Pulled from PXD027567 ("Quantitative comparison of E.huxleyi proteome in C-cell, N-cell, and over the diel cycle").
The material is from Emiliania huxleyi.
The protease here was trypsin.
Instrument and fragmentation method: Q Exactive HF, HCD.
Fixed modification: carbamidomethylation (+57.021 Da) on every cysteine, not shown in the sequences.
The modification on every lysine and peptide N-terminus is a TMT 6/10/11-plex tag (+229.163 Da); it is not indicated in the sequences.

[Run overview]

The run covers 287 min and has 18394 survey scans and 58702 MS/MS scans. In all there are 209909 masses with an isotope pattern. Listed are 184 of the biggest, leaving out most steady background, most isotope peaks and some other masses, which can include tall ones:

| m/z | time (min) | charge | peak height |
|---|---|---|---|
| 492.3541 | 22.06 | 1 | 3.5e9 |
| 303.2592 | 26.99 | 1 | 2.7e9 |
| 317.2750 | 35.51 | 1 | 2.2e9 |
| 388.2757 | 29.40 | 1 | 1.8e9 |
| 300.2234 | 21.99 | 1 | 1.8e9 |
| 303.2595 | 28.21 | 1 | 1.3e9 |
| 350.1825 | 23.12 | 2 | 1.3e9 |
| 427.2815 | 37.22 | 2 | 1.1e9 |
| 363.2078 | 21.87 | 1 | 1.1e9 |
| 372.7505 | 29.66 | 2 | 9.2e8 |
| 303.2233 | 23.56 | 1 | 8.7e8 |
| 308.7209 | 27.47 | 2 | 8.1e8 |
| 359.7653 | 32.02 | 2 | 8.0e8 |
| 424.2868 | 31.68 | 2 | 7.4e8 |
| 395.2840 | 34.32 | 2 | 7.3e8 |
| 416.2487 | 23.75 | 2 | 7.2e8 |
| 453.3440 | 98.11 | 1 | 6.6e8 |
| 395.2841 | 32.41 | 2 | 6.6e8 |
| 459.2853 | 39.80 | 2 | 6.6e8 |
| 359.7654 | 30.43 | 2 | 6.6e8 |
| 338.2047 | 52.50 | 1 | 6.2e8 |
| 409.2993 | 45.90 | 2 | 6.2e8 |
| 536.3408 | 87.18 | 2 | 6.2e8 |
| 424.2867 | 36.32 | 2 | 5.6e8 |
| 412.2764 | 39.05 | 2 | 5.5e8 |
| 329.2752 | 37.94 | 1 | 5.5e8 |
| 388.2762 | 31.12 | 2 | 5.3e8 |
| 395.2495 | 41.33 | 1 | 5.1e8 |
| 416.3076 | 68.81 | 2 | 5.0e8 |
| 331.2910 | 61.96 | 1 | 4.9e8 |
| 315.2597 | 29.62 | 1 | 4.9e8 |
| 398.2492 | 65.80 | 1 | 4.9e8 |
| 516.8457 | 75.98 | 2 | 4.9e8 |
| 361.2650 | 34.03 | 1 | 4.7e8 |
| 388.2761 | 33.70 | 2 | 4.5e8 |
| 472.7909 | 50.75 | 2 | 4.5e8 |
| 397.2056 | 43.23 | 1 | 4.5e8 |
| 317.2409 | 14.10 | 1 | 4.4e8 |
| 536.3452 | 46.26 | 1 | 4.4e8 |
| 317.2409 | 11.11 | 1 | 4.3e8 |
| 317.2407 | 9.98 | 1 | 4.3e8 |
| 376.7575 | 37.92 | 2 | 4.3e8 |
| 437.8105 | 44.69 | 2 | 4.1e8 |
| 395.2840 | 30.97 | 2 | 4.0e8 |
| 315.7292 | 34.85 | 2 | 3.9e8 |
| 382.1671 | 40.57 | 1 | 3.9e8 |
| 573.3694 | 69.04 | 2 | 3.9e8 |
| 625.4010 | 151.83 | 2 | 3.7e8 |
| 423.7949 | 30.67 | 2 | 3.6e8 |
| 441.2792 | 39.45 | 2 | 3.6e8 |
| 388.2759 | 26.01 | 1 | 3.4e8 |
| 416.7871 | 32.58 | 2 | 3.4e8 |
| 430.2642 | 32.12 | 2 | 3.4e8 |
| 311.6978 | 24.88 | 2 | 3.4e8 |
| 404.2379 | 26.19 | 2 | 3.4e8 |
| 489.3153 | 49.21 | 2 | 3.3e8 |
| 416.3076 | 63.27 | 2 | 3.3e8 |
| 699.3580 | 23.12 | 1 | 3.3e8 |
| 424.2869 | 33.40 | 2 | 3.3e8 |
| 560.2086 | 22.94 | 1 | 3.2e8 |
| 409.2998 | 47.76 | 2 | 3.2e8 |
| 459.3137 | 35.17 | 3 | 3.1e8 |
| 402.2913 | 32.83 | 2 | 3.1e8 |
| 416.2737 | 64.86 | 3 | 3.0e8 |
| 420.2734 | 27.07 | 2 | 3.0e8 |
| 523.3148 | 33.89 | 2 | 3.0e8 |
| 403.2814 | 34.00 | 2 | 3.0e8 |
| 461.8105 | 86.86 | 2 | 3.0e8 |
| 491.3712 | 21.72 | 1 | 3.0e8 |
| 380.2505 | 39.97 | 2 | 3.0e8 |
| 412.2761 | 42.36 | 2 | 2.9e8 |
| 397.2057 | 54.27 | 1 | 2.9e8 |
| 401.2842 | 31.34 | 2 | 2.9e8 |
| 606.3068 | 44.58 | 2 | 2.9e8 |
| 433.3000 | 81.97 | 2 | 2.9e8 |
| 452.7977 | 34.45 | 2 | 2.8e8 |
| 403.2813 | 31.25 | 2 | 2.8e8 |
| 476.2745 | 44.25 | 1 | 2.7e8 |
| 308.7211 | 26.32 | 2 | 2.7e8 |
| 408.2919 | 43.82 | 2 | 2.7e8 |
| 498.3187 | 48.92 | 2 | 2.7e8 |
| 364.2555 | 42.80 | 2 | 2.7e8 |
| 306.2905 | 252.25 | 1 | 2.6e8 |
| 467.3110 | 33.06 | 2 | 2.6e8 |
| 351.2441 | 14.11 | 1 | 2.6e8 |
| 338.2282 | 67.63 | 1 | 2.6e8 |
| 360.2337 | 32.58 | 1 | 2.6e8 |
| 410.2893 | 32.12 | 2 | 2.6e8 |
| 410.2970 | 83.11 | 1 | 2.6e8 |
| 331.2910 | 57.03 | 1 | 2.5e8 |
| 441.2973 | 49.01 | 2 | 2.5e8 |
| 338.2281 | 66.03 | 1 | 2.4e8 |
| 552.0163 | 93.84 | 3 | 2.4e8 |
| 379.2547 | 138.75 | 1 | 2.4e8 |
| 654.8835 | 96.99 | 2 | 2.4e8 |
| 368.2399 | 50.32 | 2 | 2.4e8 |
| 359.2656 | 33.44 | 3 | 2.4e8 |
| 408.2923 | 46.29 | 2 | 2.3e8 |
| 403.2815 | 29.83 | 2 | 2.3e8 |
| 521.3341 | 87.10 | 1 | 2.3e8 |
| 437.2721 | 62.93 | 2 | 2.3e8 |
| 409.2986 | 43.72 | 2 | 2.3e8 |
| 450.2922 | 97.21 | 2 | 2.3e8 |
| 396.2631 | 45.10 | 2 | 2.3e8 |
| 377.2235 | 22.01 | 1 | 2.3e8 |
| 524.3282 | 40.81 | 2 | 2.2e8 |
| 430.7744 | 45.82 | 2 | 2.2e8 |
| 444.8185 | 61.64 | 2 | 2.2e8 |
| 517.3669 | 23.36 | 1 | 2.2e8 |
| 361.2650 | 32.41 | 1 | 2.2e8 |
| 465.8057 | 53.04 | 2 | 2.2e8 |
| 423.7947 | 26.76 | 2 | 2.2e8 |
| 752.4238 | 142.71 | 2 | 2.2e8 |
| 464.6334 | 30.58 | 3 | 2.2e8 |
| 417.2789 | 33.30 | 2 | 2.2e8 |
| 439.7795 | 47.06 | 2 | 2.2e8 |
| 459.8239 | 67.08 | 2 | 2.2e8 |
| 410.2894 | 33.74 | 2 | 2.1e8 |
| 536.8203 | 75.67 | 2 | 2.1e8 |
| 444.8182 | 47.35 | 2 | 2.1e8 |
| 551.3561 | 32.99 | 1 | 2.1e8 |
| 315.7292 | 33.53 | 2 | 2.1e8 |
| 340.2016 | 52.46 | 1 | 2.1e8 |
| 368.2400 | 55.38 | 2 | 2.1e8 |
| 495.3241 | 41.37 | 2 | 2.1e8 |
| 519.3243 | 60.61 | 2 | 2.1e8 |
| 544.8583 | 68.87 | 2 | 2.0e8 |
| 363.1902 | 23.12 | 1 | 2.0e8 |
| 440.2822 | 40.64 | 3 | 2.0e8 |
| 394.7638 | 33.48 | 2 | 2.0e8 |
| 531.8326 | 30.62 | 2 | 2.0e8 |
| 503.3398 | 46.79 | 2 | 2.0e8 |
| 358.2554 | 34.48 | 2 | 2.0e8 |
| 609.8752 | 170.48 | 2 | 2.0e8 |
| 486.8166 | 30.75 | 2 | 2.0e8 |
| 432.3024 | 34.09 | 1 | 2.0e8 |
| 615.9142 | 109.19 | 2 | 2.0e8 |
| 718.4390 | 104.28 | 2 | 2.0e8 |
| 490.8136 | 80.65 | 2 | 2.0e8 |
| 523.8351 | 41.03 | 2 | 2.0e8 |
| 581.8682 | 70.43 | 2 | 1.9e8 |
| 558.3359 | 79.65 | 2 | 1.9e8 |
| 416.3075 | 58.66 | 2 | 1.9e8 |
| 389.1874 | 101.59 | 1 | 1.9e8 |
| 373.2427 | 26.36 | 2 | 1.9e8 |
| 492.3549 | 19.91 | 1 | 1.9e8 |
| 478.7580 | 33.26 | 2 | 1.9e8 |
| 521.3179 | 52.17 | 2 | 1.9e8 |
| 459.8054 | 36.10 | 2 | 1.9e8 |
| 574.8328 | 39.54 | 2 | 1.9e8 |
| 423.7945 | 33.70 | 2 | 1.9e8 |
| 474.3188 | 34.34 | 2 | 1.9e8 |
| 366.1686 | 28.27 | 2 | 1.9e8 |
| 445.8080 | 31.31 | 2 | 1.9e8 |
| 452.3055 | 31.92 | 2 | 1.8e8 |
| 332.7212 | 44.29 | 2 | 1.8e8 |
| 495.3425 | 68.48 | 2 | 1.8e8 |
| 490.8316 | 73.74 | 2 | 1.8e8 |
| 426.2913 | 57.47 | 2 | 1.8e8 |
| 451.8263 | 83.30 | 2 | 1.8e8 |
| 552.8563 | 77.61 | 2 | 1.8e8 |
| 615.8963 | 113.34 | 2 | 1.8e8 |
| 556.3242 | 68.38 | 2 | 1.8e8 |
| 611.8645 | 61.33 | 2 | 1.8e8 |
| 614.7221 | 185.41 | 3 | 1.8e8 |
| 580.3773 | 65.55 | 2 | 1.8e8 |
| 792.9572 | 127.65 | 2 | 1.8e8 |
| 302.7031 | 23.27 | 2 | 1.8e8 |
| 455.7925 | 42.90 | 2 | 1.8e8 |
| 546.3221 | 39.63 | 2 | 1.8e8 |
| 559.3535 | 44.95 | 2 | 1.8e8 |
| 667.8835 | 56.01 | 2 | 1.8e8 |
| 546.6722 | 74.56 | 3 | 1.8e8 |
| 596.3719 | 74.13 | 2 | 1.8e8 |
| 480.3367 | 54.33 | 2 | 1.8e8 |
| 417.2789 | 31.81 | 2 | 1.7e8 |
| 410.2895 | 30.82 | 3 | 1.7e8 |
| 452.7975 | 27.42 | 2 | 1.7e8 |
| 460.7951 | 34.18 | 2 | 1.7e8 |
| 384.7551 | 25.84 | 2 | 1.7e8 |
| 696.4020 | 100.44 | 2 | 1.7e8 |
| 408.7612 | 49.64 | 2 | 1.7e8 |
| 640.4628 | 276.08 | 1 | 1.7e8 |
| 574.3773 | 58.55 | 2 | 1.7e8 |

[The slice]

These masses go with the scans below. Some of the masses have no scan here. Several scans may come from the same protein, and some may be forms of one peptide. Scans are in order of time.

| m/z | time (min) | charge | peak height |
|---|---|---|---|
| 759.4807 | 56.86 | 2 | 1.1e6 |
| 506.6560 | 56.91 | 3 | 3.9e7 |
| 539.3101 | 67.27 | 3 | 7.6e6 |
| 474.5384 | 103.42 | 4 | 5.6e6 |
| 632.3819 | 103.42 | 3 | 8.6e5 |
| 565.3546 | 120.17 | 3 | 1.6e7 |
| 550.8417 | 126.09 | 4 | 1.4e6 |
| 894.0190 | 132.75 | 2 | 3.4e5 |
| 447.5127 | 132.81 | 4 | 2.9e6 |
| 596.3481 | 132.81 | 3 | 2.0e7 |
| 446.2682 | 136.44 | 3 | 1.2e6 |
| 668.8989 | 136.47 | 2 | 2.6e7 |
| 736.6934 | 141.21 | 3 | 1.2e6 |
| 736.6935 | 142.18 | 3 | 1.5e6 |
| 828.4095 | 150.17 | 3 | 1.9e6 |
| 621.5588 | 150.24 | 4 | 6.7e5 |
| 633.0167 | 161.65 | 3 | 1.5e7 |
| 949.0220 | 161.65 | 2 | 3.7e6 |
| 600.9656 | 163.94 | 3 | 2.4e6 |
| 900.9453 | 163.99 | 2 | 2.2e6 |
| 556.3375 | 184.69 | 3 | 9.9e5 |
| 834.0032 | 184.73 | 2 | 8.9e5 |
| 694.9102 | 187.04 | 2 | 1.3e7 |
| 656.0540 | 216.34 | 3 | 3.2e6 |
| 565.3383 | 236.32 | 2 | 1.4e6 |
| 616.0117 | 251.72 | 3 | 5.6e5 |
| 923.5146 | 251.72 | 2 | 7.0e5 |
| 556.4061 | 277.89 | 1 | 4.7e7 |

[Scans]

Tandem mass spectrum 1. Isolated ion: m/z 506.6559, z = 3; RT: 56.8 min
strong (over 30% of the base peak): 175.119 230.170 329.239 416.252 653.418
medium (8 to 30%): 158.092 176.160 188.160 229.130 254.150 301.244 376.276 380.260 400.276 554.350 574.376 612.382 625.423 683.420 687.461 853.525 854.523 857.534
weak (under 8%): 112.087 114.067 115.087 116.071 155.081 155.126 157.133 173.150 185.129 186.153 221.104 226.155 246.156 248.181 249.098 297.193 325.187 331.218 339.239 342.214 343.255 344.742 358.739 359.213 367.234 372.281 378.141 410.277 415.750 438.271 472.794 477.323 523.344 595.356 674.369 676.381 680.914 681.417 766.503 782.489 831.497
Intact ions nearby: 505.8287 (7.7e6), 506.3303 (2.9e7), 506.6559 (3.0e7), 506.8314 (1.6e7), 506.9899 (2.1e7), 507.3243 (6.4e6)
Fragment ions: 230.170 cleaved tag, 416.252 b(3)²⁺, 574.376 y(3), 376.276 y(1), 687.461 y(4), 831.497 b(3), 359.213 b(1), 477.323 y(2), 472.794 b(4)²⁺, 358.739 b(2)²⁺, 331.218 a(1)
Match: EKDLPTK (almost certain, 99%)
From: RNA helicase (EHUX00137_LOCUS33520, A0A7S3T7E9)

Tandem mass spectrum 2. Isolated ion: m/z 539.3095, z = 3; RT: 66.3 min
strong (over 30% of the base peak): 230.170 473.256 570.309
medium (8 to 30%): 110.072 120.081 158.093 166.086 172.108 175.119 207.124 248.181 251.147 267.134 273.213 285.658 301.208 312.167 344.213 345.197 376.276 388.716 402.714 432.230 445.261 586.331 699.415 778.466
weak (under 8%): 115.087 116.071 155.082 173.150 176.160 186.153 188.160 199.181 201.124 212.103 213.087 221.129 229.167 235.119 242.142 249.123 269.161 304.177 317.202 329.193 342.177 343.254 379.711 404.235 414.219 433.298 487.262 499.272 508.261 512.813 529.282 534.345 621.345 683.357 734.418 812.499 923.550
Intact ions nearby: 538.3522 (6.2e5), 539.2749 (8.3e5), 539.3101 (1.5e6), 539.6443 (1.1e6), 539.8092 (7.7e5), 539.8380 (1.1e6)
Fragment ions: 230.170 cleaved tag, 473.256 b(2), 570.309 b(3), 175.119 y(1), 402.714 b(5)²⁺, 110.072 imm H, 312.167 y(3)-NH3, 344.213 b(1), 586.331 y(6), 699.415 y(7), 158.093 y(1)-NH3, 445.261 a(2), 329.193 y(3), 487.262 y(5), 812.499 y(8)
Match: NEPPHIIVGTPGR (almost certain, 99%)
From: RNA helicase (EHUX00137_LOCUS33520, A0A7S3T7E9)

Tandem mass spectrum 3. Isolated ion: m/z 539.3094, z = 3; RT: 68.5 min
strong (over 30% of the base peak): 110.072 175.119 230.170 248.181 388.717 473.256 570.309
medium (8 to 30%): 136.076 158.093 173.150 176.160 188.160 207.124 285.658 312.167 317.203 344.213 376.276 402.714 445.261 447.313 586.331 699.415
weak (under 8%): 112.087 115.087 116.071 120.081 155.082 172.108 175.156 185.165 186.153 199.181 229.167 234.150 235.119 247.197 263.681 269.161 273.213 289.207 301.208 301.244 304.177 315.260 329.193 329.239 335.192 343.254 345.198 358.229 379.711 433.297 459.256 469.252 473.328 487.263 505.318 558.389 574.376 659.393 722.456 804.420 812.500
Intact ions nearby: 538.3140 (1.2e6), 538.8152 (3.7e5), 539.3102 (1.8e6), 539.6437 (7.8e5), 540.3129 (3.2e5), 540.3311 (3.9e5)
Same precursor as scan 2, but 2 min later. The peaks in common include that scan's b(3), b(5)²⁺, y(1), y(3), y(5), y(6), y(7) and y(8).
Fragment ions: 230.170 cleaved tag, 473.256 b(2), 110.072 imm H, 570.309 b(3), 175.119 y(1), 402.714 b(5)²⁺, 312.167 y(3)-NH3, 344.213 b(1), 586.331 y(6), 158.093 y(1)-NH3, 699.415 y(7), 207.124 int(PH-CO), 445.261 a(2), 487.263 y(5), 329.193 y(3), 812.500 y(8), 155.082 int(PG), 112.087 imm R-NH3, 469.252 y(5)-H2O, 235.119 int(PH), 459.256 b(6)²⁺, 804.420 b(5)
Match: NEPPHIIVGTPGR (almost certain, 99%)
From: RNA helicase (EHUX00137_LOCUS33520, A0A7S3T7E9)

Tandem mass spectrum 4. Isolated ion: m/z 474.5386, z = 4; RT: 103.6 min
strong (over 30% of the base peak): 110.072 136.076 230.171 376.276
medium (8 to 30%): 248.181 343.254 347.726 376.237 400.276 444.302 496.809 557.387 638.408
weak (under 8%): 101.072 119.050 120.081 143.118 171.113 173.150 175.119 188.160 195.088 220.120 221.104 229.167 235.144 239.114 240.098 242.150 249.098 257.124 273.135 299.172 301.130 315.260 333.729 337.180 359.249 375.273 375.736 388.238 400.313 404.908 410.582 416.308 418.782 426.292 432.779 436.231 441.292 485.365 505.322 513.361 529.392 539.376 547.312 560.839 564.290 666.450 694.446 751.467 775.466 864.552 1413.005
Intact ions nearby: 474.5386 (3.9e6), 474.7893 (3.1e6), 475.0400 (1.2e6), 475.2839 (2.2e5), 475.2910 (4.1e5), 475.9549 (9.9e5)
Fragment ions: 110.072 imm H, 230.171 cleaved tag, 376.276 y(1), 136.076 imm Y, 444.302 b(2), 376.237 b(5)²⁺, 557.387 b(3), 347.726 b(4)²⁺, 638.408 y(3), 343.254 b(1), 496.809 b(7)²⁺, 432.779 b(6)²⁺, 426.292 b(2)-H2O, 315.260 a(1), 143.118 int(GL-CO), 529.392 a(3), 539.376 b(3)-H2O, 171.113 int(GL), 101.072 imm Q, 195.088 int(HG), 694.446 b(4), 560.839 b(8)²⁺, 273.135 int(HY-CO), 751.467 b(5), 301.130 int(HY), 257.124 int(QQ), 416.308 a(2), 299.172 int(GLQ), 388.238 y(4)²⁺, 864.552 b(6), 436.231 int(HGLQ), 775.466 y(4), 666.450 a(4), 242.150 int(LQ), 359.249 y(1)-NH3
Match: LTLHGLQQHYVK (almost certain, 99%)
From: RNA helicase (EHUX00137_LOCUS33520, A0A7S3T7E9)

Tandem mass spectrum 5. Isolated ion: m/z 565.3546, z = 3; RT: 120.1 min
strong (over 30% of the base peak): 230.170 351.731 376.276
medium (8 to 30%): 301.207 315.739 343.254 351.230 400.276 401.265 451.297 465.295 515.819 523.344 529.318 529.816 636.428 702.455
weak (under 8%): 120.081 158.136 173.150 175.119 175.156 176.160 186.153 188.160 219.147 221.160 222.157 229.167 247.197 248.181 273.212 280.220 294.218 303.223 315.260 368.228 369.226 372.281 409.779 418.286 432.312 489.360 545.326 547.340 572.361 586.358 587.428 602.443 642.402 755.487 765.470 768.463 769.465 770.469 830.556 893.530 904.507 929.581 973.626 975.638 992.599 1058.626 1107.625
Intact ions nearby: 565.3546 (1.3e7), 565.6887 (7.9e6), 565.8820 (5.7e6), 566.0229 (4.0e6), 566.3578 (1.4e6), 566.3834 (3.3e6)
Fragment ions: 351.731 b(2)²⁺, 230.170 cleaved tag, 376.276 y(1), 529.816 b(5)²⁺, 523.344 y(2), 465.295 b(4)²⁺, 636.428 y(3), 401.265 b(3)²⁺, 702.455 b(2), 586.358 b(6)²⁺, 120.081 imm F, 294.218 b(1)²⁺, 765.470 y(4), 992.599 y(6), 1058.626 b(5), 929.581 b(4), 587.428 b(1), 893.530 y(5), 1107.625 y(7)
Match: KDVQEIFK (almost certain, 99%)
From: RNA helicase (EHUX00137_LOCUS33520, A0A7S3T7E9)

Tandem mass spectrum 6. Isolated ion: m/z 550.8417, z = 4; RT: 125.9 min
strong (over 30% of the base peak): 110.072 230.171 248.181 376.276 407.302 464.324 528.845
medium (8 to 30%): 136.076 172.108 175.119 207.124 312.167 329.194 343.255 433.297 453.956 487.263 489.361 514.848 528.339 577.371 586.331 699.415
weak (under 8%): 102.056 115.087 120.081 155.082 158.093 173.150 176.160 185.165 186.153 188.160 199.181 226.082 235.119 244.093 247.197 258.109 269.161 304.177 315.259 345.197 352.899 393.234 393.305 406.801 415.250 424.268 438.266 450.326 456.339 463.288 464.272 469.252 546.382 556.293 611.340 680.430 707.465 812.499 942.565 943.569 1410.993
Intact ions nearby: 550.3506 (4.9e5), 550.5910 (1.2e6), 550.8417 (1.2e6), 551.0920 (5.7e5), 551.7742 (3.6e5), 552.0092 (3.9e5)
Fragment ions: 528.845 b(5)²⁺, 230.171 cleaved tag, 464.324 b(4)²⁺, 407.302 b(3)²⁺, 110.072 imm H, 175.119 y(1), 577.371 b(6)²⁺, 586.331 y(6), 312.167 y(3)-NH3, 699.415 y(7), 343.255 b(1), 207.124 int(PH-CO), 487.263 y(5), 329.194 y(3), 158.093 y(1)-NH3, 102.056 imm E, 469.252 y(5)-H2O, 812.499 y(8), 155.082 int(PG), 463.288 b(8)³⁺, 226.082 int(NE-H2O), 456.339 b(2), 315.259 a(1), 235.119 int(PH), 244.093 int(NE)
Match: LLKNEPPHIIVGTPGR selected as M+1 (almost certain, 99%)
From: RNA helicase (EHUX00137_LOCUS33520, A0A7S3T7E9)

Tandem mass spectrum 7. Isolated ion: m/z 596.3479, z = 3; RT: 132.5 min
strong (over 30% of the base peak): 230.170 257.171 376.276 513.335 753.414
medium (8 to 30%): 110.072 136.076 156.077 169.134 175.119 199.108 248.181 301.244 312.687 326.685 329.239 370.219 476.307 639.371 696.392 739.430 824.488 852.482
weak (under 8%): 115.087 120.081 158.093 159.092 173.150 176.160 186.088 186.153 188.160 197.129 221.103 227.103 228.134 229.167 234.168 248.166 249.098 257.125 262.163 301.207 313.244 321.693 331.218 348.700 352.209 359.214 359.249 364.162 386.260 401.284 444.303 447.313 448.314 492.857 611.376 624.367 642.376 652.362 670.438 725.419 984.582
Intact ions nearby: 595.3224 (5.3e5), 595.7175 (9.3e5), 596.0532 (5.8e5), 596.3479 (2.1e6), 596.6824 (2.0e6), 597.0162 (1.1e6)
Fragment ions: 230.170 cleaved tag, 376.276 y(1), 257.171 y(2)²⁺, 753.414 b(5), 513.335 y(2), 110.072 imm H, 329.239 b(1), 852.482 b(6), 169.134 int(VP-CO), 476.307 b(2), 739.430 y(4), 824.488 a(6), 136.076 imm Y, 199.108 int(PE-CO), 370.219 y(4)²⁺, 301.244 a(1), 312.687 y(3)-H2O²⁺, 696.392 b(4), 639.371 b(3), 227.103 int(PE), 120.081 imm F, 197.129 int(VP), 624.367 y(3)-H2O, 725.419 a(5), 611.376 a(3), 321.693 y(3)²⁺, 642.376 y(3), 364.162 int(PEH), 448.314 a(2), 359.249 y(1)-NH3
Match: VFYGGVPVPEHK (almost certain, 99%)
From: RNA helicase (EHUX00137_LOCUS33520, A0A7S3T7E9)

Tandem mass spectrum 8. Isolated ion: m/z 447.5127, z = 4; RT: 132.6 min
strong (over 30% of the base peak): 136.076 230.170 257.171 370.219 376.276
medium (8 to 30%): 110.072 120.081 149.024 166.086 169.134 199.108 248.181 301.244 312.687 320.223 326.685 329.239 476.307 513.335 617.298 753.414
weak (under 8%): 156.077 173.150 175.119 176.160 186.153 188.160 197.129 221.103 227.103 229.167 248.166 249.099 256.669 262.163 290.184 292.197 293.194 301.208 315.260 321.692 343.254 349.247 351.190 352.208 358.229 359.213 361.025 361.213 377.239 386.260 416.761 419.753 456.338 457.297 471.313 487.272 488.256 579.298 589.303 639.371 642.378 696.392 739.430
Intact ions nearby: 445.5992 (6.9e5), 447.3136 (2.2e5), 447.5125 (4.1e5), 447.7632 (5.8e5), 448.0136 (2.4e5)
Same neutral mass as scan 7, in a different charge state and at about the same time. The peaks in common include that scan's b(5), y(1), y(2), y(2)²⁺, y(3), y(3)²⁺, y(4) and y(4)²⁺.
Fragment ions: 230.170 cleaved tag, 257.171 y(2)²⁺, 376.276 y(1), 136.076 imm Y, 370.219 y(4)²⁺, 169.134 int(VP-CO), 120.081 imm F, 476.307 b(2), 513.335 y(2), 329.239 b(1), 110.072 imm H, 312.687 y(3)-H2O²⁺, 753.414 b(5), 199.108 int(PE-CO), 301.244 a(1), 227.103 int(PE), 696.392 b(4), 739.430 y(4), 197.129 int(VP), 639.371 b(3), 361.213 y(4)-H2O²⁺, 321.692 y(3)²⁺, 642.378 y(3), 419.753 y(5)²⁺
Match: VFYGGVPVPEHK (almost certain, 99%)
From: RNA helicase (EHUX00137_LOCUS33520, A0A7S3T7E9)

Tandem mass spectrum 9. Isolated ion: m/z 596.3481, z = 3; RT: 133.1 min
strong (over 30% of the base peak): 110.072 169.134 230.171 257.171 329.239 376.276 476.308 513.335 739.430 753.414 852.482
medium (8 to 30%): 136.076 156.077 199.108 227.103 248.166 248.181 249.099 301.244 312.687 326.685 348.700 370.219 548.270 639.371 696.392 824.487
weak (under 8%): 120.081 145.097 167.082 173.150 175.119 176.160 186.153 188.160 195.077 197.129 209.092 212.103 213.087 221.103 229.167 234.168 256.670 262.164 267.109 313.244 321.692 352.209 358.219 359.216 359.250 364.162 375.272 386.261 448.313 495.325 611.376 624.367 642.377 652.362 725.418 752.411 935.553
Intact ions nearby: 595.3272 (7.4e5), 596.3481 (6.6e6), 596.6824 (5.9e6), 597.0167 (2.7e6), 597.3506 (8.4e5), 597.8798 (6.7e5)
The same precursor as scan 7. Recurring here: that scan's b(6), y(1), y(2), y(2)²⁺, y(3), y(3)²⁺, y(4) and y(4)²⁺.
Fragment ions: 257.171 y(2)²⁺, 230.171 cleaved tag, 376.276 y(1), 753.414 b(5), 513.335 y(2), 110.072 imm H, 852.482 b(6), 329.239 b(1), 169.134 int(VP-CO), 476.308 b(2), 739.430 y(4), 199.108 int(PE-CO), 824.487 a(6), 312.687 y(3)-H2O²⁺, 370.219 y(4)²⁺, 301.244 a(1), 696.392 b(4), 136.076 imm Y, 639.371 b(3), 227.103 int(PE), 249.099 int(EH-H2O), 642.377 y(3), 197.129 int(VP), 725.418 a(5), 321.692 y(3)²⁺, 624.367 y(3)-H2O, 448.313 a(2), 611.376 a(3), 364.162 int(PEH), 267.109 int(EH), 359.250 y(1)-NH3, 209.092 int(PE-H2O), 495.325 y(2)-H2O, 120.081 imm F, 935.553 y(6)
Match: VFYGGVPVPEHK (almost certain, 99%)
From: RNA helicase (EHUX00137_LOCUS33520, A0A7S3T7E9)

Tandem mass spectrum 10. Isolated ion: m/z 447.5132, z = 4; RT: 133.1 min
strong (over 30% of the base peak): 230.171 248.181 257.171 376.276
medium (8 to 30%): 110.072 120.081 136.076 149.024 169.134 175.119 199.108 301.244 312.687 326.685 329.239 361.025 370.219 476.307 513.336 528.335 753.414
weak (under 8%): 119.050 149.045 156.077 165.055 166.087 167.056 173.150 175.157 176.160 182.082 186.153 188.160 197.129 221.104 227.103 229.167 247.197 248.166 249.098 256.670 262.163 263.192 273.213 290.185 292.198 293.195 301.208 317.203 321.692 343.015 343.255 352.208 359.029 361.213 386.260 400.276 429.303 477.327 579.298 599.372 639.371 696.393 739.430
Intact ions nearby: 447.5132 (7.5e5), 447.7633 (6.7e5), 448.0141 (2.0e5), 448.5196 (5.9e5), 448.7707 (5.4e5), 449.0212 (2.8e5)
Same neutral mass as scan 9, in a different charge state and at about the same time. Recurring here: that scan's b(4), b(5), y(1), y(2), y(2)²⁺, y(3)²⁺, y(4) and y(4)²⁺.
Fragment ions: 230.171 cleaved tag, 257.171 y(2)²⁺, 376.276 y(1), 370.219 y(4)²⁺, 136.076 imm Y, 169.134 int(VP-CO), 476.307 b(2), 329.239 b(1), 120.081 imm F, 513.336 y(2), 110.072 imm H, 312.687 y(3)-H2O²⁺, 301.244 a(1), 199.108 int(PE-CO), 753.414 b(5), 197.129 int(VP), 227.103 int(PE), 321.692 y(3)²⁺, 639.371 b(3), 739.430 y(4), 696.393 b(4), 361.213 y(4)-H2O²⁺
Match: VFYGGVPVPEHK (almost certain, 99%)
From: RNA helicase (EHUX00137_LOCUS33520, A0A7S3T7E9)

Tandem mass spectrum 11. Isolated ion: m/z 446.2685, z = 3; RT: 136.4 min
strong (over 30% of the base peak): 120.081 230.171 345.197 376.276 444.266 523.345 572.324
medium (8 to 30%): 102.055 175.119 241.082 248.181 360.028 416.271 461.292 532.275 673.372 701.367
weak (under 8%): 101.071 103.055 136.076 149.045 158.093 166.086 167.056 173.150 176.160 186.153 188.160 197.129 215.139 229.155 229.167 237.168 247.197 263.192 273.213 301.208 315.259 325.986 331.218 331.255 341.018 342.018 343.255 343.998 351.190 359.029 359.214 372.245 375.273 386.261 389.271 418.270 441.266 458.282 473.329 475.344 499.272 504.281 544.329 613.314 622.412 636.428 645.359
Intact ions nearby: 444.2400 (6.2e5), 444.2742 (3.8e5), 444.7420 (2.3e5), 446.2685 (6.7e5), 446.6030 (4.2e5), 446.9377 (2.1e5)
Compared with scan 5, the neutral mass is about 357.26 Da lighter. The peaks in common include scan 5's y(1), y(2) and y(3). Shifted by that mass: scan 5's b(2) to 345.197 (b(1) here), b(4) to 572.324 (b(3) here), b(5) to 701.367 (b(4) here).
Fragment ions: 230.171 cleaved tag, 376.276 y(1), 120.081 imm F, 523.345 y(2), 345.197 b(1), 444.266 b(2), 572.324 b(3), 701.367 b(4), 416.271 a(2), 102.055 imm E, 673.372 a(4), 544.329 a(3), 636.428 y(3), 101.071 imm Q
Match: DVQEIFK (almost certain, 98%)
From: RNA helicase (EHUX00137_LOCUS33520, A0A7S3T7E9)

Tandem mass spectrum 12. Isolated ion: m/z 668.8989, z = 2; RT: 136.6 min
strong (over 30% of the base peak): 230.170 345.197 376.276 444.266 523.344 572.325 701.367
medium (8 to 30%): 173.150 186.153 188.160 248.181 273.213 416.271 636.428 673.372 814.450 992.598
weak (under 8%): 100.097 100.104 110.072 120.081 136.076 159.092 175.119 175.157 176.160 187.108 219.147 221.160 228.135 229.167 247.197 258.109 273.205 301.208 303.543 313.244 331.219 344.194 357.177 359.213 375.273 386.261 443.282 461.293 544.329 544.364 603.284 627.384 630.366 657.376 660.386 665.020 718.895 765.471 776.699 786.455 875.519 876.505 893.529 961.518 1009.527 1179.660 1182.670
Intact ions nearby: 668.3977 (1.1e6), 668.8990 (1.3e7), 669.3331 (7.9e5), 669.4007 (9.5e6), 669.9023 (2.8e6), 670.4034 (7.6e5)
The same neutral mass as scan 11, in a different charge state and at about the same time. The peaks in common include that scan's b(1), b(2), b(3), b(4), y(1), y(2) and y(3).
Fragment ions: 230.170 cleaved tag, 345.197 b(1), 376.276 y(1), 701.367 b(4), 572.325 b(3), 523.344 y(2), 444.266 b(2), 416.271 a(2), 636.428 y(3), 673.372 a(4), 814.450 b(5), 992.598 y(6), 544.329 a(3), 765.471 y(4), 961.518 b(6), 893.529 y(5), 120.081 imm F, 876.505 y(5)-NH3, 660.386 parent-NH3²⁺, 258.109 int(QE), 228.135 int(VQ), 357.177 int(VQE), 786.455 a(5), 875.519 y(5)-H2O
Match: DVQEIFK (almost certain, 99%)
From: RNA helicase (EHUX00137_LOCUS33520, A0A7S3T7E9)

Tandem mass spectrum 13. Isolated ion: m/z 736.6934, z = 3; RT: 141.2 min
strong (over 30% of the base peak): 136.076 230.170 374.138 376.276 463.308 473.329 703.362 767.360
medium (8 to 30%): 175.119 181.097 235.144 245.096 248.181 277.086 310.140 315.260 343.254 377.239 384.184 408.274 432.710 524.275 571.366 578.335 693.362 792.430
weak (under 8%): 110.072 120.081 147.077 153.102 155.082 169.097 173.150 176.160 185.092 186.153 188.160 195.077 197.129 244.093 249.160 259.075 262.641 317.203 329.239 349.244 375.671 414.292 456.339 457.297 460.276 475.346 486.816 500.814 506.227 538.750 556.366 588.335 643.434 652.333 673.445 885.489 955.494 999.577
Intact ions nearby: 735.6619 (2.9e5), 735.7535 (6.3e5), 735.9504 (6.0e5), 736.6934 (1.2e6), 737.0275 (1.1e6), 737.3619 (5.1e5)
Fragment ions: 230.170 cleaved tag, 767.360 b(4), 463.308 y(2), 376.276 y(1), 374.138 int(PM[Oxidation]E), 136.076 imm Y, 703.362 b(4)-CH4SO, 693.362 y(4), 578.335 y(3), 524.275 b(2), 377.239 b(1), 792.430 y(5), 120.081 imm F, 652.333 b(3), 349.244 a(1), 955.494 y(6), 460.276 b(2)-CH4SO, 588.335 b(3)-CH4SO
Match: FM[Oxidation]QDPM[Oxidation]EIYVDDSK (almost certain, 99%)
From: RNA helicase (EHUX00137_LOCUS33520, A0A7S3T7E9)

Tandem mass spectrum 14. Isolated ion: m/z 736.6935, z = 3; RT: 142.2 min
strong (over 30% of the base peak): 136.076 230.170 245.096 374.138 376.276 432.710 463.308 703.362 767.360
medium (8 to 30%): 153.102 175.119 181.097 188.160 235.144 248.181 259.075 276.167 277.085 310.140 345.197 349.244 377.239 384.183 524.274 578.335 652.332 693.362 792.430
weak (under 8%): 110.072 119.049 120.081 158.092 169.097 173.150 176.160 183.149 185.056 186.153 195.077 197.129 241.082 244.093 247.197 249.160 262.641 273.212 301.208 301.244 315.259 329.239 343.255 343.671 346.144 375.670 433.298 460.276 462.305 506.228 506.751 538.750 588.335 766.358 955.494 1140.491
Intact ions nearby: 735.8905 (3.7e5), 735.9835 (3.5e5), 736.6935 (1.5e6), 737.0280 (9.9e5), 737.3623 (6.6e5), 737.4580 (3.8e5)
Same precursor as scan 13. Recurring here: that scan's b(3), b(4), y(1), y(2), y(3), y(4), y(5) and y(6).
Fragment ions: 230.170 cleaved tag, 767.360 b(4), 463.308 y(2), 374.138 int(PM[Oxidation]E), 376.276 y(1), 136.076 imm Y, 703.362 b(4)-CH4SO, 578.335 y(3), 693.362 y(4), 524.274 b(2), 377.239 b(1), 792.430 y(5), 652.332 b(3), 349.244 a(1), 955.494 y(6), 460.276 b(2)-CH4SO, 588.335 b(3)-CH4SO, 120.081 imm F, 1140.491 b(7)
Match: FM[Oxidation]QDPM[Oxidation]EIYVDDSK (almost certain, 99%)
From: RNA helicase (EHUX00137_LOCUS33520, A0A7S3T7E9)

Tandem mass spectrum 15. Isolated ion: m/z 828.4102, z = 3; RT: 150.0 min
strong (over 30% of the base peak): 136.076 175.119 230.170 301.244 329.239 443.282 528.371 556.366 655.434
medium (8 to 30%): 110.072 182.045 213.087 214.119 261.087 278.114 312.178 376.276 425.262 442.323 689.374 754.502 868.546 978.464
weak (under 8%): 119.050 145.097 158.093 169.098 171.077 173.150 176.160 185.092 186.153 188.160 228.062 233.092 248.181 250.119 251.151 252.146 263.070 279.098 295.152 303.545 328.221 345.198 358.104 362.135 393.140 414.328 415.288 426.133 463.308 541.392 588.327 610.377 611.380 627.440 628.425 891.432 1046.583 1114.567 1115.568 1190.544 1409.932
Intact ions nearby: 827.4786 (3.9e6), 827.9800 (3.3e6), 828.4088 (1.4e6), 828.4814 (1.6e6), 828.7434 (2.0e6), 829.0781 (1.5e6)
Fragment ions: 230.170 cleaved tag, 556.366 b(3), 443.282 b(2), 655.434 b(4), 329.239 b(1), 136.076 imm Y, 528.371 a(3), 175.119 y(1), 301.244 a(1), 978.464 y(8), 689.374 y(5), 754.502 b(5), 110.072 imm H, 868.546 b(6), 278.114 int(NY), 214.119 int(VN), 213.087 int(PD), 425.262 y(3), 312.178 y(2), 393.140 int(NYD), 263.070 int(DM[Oxidation]), 588.327 y(4), 250.119 int(NY-CO), 185.092 int(PD-CO), 158.093 y(1)-NH3, 279.098 int(YD), 415.288 a(2), 1190.544 y(10), 627.440 a(4), 251.151 int(LH), 891.432 y(7), 426.133 int(YDM[Oxidation]), 295.152 y(2)-NH3
Match: VNIVVNYDM[Oxidation]PDSSDTYLHR (almost certain, 99%)
From: RNA helicase (EHUX00137_LOCUS33520, A0A7S3T7E9)

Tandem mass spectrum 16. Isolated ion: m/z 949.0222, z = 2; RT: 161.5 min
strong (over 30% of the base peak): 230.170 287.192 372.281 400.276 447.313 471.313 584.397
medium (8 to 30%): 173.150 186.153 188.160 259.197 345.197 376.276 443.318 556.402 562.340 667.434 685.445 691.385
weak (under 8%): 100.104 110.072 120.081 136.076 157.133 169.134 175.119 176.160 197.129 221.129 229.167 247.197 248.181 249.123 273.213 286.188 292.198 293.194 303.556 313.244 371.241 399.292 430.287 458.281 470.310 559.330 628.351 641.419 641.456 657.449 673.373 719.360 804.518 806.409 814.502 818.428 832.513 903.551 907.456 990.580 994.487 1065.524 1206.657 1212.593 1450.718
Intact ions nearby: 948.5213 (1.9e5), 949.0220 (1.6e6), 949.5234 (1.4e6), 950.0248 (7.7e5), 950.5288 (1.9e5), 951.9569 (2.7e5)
Fragment ions: 230.170 cleaved tag, 471.313 b(3), 400.276 b(2), 447.313 y(2), 287.192 b(1), 372.281 a(2), 584.397 b(4), 376.276 y(1), 443.318 a(3), 259.197 a(1), 685.445 b(5), 556.402 a(4), 691.385 y(4), 667.434 b(5)-H2O, 562.340 y(3), 903.551 b(7), 120.081 imm F, 832.513 b(6), 1065.524 y(8), 994.487 y(7), 806.409 y(5), 814.502 b(6)-H2O, 430.287 y(2)-NH3, 221.129 int(TF-CO), 804.518 a(6), 657.449 a(5), 990.580 b(8), 249.123 int(TF), 907.456 y(6), 673.373 y(4)-H2O, 1212.593 y(9), 1450.718 b(12), 1206.657 b(10)
Match: GLAITFASTDEDAK (almost certain, 99%)
From: RNA helicase (EHUX00137_LOCUS33520, A0A7S3T7E9)

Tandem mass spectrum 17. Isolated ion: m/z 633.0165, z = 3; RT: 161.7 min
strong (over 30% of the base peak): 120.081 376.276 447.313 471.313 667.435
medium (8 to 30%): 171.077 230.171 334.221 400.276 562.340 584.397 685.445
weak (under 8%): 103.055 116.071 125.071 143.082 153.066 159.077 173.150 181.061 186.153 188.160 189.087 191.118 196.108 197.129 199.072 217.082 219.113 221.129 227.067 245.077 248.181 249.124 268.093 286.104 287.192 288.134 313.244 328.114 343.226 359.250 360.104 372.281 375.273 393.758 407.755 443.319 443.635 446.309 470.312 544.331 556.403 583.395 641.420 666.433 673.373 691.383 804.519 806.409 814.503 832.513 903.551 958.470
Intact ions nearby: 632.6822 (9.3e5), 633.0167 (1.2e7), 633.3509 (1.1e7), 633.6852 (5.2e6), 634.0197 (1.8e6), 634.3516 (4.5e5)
The same neutral mass as scan 16, at another charge and at about the same time. The peaks in common include scan 16's b(5), b(6), b(7), y(1), y(2), y(3), y(4) and y(5).
Fragment ions: 120.081 imm F, 471.313 b(3), 447.313 y(2), 667.435 b(5)-H2O, 376.276 y(1), 584.397 b(4), 230.171 cleaved tag, 685.445 b(5), 400.276 b(2), 562.340 y(3), 171.077 int(ST-H2O), 221.129 int(TF-CO), 217.082 int(TD), 372.281 a(2), 287.192 b(1), 691.383 y(4), 245.077 int(DE), 443.319 a(3), 556.403 a(4), 832.513 b(6), 673.373 y(4)-H2O, 159.077 int(AS), 249.124 int(TF), 189.087 int(ST), 199.072 int(TD-H2O), 903.551 b(7), 191.118 int(FA-CO), 806.409 y(5), 814.503 b(6)-H2O, 227.067 int(DE-H2O), 544.331 y(3)-H2O, 360.104 int(DED), 804.519 a(6), 359.250 y(1)-NH3, 219.113 int(FA)
Match: GLAITFASTDEDAK (almost certain, 99%)
From: RNA helicase (EHUX00137_LOCUS33520, A0A7S3T7E9)

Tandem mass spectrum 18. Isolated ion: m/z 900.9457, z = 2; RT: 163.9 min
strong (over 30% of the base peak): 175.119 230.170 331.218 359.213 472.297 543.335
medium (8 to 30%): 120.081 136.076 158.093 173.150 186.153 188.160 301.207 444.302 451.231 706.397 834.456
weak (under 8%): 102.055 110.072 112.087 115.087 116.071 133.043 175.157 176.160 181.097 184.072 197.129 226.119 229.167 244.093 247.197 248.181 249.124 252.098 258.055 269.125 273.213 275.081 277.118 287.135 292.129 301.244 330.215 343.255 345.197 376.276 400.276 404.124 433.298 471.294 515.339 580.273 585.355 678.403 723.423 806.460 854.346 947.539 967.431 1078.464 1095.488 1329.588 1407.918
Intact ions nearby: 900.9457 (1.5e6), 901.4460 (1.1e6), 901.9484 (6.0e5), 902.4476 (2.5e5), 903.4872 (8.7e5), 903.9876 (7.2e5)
Fragment ions: 230.170 cleaved tag, 359.213 b(1), 543.335 b(3), 331.218 a(1), 472.297 b(2), 175.119 y(1), 834.456 b(5), 136.076 imm Y, 444.302 a(2), 120.081 imm F, 706.397 b(4), 158.093 y(1)-NH3, 451.231 y(3), 249.124 int(EF-CO), 275.081 int(CN), 947.539 b(6), 292.129 int(YQ), 515.339 a(3), 678.403 a(4), 404.124 int(CNE), 277.118 int(EF), 967.431 y(7), 854.346 y(6), 112.087 imm R-NH3, 133.043 imm C(cam), 1078.464 y(8)-NH3, 102.055 imm E, 1095.488 y(8), 1329.588 y(10), 287.135 y(2)-NH3, 244.093 int(NE), 806.460 a(5), 580.273 y(4)
Match: ELAYQICNEFER (almost certain, 99%)
From: RNA helicase (EHUX00137_LOCUS33520, A0A7S3T7E9)

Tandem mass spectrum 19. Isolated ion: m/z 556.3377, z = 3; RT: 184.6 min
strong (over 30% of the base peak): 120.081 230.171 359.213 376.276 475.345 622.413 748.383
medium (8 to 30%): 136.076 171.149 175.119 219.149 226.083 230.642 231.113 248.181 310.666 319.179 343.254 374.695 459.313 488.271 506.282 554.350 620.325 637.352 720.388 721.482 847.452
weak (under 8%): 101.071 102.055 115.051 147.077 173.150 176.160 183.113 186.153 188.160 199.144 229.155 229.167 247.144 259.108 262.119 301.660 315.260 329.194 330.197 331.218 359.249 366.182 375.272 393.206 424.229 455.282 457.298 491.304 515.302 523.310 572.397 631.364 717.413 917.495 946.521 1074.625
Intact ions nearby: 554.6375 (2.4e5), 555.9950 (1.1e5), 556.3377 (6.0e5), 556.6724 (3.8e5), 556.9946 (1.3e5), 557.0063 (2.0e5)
Fragment ions: 376.276 y(1), 230.171 cleaved tag, 748.383 b(4), 120.081 imm F, 475.345 y(2), 622.413 y(3), 359.213 b(1), 506.282 b(2), 620.325 b(3), 219.149 int(VF-CO), 847.452 b(5), 721.482 y(4), 720.388 a(4), 488.271 b(2)-H2O, 171.149 int(VV-CO), 101.071 imm Q, 331.218 a(1), 946.521 b(6), 247.144 int(VF), 199.144 int(VV), 262.119 int(FN), 359.249 y(1)-NH3, 102.055 imm E
Match: EFNQVVVFVK (almost certain, 99%)
From: RNA helicase (EHUX00137_LOCUS33520, A0A7S3T7E9)

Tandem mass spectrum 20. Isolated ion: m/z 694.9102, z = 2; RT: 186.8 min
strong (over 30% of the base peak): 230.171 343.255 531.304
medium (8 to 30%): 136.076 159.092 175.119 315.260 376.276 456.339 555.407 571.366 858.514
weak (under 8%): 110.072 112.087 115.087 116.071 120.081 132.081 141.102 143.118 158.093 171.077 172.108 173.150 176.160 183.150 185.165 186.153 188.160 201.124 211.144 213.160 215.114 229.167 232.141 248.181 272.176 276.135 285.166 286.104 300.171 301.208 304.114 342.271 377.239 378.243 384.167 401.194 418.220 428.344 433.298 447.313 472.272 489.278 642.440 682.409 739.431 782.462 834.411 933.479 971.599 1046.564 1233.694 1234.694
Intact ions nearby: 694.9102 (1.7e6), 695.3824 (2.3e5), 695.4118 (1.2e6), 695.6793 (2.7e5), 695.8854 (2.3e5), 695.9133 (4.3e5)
Fragment ions: 230.171 cleaved tag, 343.255 b(1), 531.304 y(4), 456.339 b(2), 159.092 imm W, 315.260 a(1), 175.119 y(1), 858.514 b(6), 555.407 b(3), 158.093 y(1)-NH3, 1046.564 y(9), 401.194 y(3)-NH3, 933.479 y(8), 300.171 int(IW), 834.411 y(7), 232.141 y(2), 642.440 b(4), 428.344 a(2), 112.087 imm R-NH3, 185.165 int(LV-CO), 971.599 b(7), 304.114 int(STD), 272.176 int(IW-CO), 215.114 y(2)-NH3, 418.220 y(3), 213.160 int(LV), 286.104 int(STD-H2O)
Match: ILVSTDIWGR (almost certain, 99%)
From: RNA helicase (EHUX00137_LOCUS33520, A0A7S3T7E9)

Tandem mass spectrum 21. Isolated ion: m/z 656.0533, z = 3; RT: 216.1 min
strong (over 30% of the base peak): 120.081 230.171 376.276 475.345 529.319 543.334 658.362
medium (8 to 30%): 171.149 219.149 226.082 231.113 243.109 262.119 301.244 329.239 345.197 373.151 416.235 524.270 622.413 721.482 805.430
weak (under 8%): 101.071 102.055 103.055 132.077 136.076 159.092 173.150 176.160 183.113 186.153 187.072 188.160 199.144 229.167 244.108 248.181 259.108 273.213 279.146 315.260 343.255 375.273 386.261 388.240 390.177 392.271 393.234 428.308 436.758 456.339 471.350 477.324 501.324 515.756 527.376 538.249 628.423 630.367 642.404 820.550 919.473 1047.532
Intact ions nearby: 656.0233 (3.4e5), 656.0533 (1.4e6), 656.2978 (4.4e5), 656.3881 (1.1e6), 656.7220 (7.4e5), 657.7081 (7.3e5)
Against scan 19, the neutral mass is about 299.15 Da heavier. Shared peaks include that scan's y(1), y(2), y(3) and y(4). Moved by the same mass: scan 19's b(1) to 658.362 (b(4) here), b(2) to 805.430 (b(5) here), b(3) to 919.473 (b(6) here), b(4) to 1047.532 (b(7) here).
Fragment ions: 120.081 imm F, 230.171 cleaved tag, 658.362 b(4), 376.276 y(1), 529.319 b(3), 475.345 y(2), 622.413 y(3), 416.235 b(2), 262.119 int(FN), 805.430 b(5), 721.482 y(4), 171.149 int(VV-CO), 243.109 int(NQ), 345.197 b(1), 1047.532 b(7), 630.367 a(4), 199.144 int(VV), 820.550 y(5), 919.473 b(6), 501.324 a(3), 388.240 a(2), 102.055 imm E, 390.177 int(FNQ), 101.071 imm Q
Match: DALEFNQVVVFVK (almost certain, 99%)
From: RNA helicase (EHUX00137_LOCUS33520, A0A7S3T7E9)

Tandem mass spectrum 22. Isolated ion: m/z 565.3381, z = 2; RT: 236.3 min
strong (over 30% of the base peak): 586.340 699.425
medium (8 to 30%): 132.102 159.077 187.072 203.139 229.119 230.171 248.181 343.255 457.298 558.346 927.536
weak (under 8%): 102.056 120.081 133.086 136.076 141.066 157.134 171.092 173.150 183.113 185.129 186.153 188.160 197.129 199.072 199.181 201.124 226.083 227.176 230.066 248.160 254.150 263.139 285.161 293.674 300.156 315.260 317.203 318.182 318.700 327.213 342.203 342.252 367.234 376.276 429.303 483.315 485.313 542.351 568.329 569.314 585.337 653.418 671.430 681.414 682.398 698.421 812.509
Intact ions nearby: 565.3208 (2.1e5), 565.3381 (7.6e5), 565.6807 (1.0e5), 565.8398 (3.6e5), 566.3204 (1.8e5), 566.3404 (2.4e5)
Fragment ions: 586.340 b(3), 699.425 b(4), 132.102 y(1), 230.171 cleaved tag, 457.298 b(2), 159.077 int(DA-CO), 558.346 a(3), 229.119 int(LD), 203.139 y(2), 343.255 b(1), 187.072 int(DA), 927.536 b(6), 315.260 a(1), 671.430 a(4), 199.181 int(LL-CO), 102.056 imm E, 201.124 int(LD-CO), 227.176 int(LL), 681.414 b(4)-H2O, 429.303 a(2), 812.509 b(5), 568.329 b(3)-H2O, 300.156 y(3)-H2O, 569.314 b(3)-NH3, 342.203 int(LLD), 682.398 b(4)-NH3, 185.129 y(2)-H2O
Match: LNELLDAL (almost certain, 99%)
From: RNA helicase (EHUX00137_LOCUS33520, A0A7S3T7E9)

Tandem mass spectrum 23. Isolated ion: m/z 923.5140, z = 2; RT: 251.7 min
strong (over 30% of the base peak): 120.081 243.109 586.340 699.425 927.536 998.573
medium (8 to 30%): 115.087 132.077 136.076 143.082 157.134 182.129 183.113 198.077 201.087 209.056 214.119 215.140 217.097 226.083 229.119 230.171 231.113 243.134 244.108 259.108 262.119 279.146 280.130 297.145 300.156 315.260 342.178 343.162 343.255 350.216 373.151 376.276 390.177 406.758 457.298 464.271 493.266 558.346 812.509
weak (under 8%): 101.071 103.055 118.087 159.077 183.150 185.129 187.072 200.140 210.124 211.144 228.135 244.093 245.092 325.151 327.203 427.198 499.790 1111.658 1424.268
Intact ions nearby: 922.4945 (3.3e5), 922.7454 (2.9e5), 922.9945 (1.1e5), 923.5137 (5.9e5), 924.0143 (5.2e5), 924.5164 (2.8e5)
Against scan 22, the neutral mass is about 716.35 Da heavier. Recurring here: scan 22's b(1), b(2), b(3), b(4), b(5) and b(6).
Fragment ions: 120.081 imm F, 927.536 b(6), 699.425 b(4), 586.340 b(3), 998.573 b(7), 230.171 cleaved tag, 457.298 b(2), 390.177 int(FNQ), 343.255 b(1), 812.509 b(5), 342.178 int(NQV), 300.156 int(LDA), 558.346 a(3), 315.260 a(1), 118.087 y(1), 327.203 y(3)-H2O, 1111.658 b(8), 101.071 imm Q
Match: LNELLDALEFNQVV (almost certain, 98%)
From: RNA helicase (EHUX00137_LOCUS33520, A0A7S3T7E9)

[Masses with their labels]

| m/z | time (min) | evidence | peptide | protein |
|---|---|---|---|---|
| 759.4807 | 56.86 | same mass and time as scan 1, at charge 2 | EKDLPTK | RNA helicase (A0A7S3T7E9) |
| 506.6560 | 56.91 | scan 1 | EKDLPTK | RNA helicase (A0A7S3T7E9) |
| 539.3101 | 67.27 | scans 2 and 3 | NEPPHIIVGTPGR | RNA helicase (A0A7S3T7E9) |
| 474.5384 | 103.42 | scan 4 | LTLHGLQQHYVK | RNA helicase (A0A7S3T7E9) |
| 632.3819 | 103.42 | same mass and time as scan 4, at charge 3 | LTLHGLQQHYVK | RNA helicase (A0A7S3T7E9) |
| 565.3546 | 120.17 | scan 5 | KDVQEIFK | RNA helicase (A0A7S3T7E9) |
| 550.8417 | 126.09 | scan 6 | LLKNEPPHIIVGTPGR selected as M+1 | RNA helicase (A0A7S3T7E9) |
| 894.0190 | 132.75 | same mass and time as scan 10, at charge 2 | VFYGGVPVPEHK | RNA helicase (A0A7S3T7E9) |
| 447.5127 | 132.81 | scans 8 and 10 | VFYGGVPVPEHK | RNA helicase (A0A7S3T7E9) |
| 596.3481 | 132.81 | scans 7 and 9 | VFYGGVPVPEHK | RNA helicase (A0A7S3T7E9) |
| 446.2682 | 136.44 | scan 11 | DVQEIFK | RNA helicase (A0A7S3T7E9) |
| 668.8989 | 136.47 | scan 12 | DVQEIFK | RNA helicase (A0A7S3T7E9) |
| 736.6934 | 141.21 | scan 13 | FM[Oxidation]QDPM[Oxidation]EIYVDDSK | RNA helicase (A0A7S3T7E9) |
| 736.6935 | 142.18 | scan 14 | FM[Oxidation]QDPM[Oxidation]EIYVDDSK | RNA helicase (A0A7S3T7E9) |
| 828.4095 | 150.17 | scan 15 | VNIVVNYDM[Oxidation]PDSSDTYLHR | RNA helicase (A0A7S3T7E9) |
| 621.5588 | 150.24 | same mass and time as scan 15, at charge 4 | VNIVVNYDM[Oxidation]PDSSDTYLHR | RNA helicase (A0A7S3T7E9) |
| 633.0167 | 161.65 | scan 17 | GLAITFASTDEDAK | RNA helicase (A0A7S3T7E9) |
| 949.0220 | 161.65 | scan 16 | GLAITFASTDEDAK | RNA helicase (A0A7S3T7E9) |
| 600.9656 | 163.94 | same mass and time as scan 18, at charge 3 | ELAYQICNEFER | RNA helicase (A0A7S3T7E9) |
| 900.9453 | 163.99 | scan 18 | ELAYQICNEFER | RNA helicase (A0A7S3T7E9) |
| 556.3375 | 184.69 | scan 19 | EFNQVVVFVK | RNA helicase (A0A7S3T7E9) |
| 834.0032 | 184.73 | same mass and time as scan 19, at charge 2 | EFNQVVVFVK | RNA helicase (A0A7S3T7E9) |
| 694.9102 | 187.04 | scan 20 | ILVSTDIWGR | RNA helicase (A0A7S3T7E9) |
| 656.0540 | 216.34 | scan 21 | DALEFNQVVVFVK | RNA helicase (A0A7S3T7E9) |
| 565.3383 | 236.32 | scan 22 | LNELLDAL | RNA helicase (A0A7S3T7E9) |
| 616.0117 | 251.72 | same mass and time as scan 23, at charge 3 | LNELLDALEFNQVV | RNA helicase (A0A7S3T7E9) |
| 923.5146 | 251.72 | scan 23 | LNELLDALEFNQVV | RNA helicase (A0A7S3T7E9) |
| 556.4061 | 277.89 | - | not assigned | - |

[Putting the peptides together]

- Scans 1, 2, 3, 4, 5, 6, 7, 8, 9, 10, 11, 12, 13, 14, 15, 16, 17, 18, 19, 20, 21, 22 and 23: 16 peptides of RNA helicase (EHUX00137_LOCUS33520, A0A7S3T7E9). These scans cover residues 139-150, 162-173, 175-190, 197-203, 224-231, 257-282, 292-309, 354-363, 370-388 and 399-412 of its 440 residues.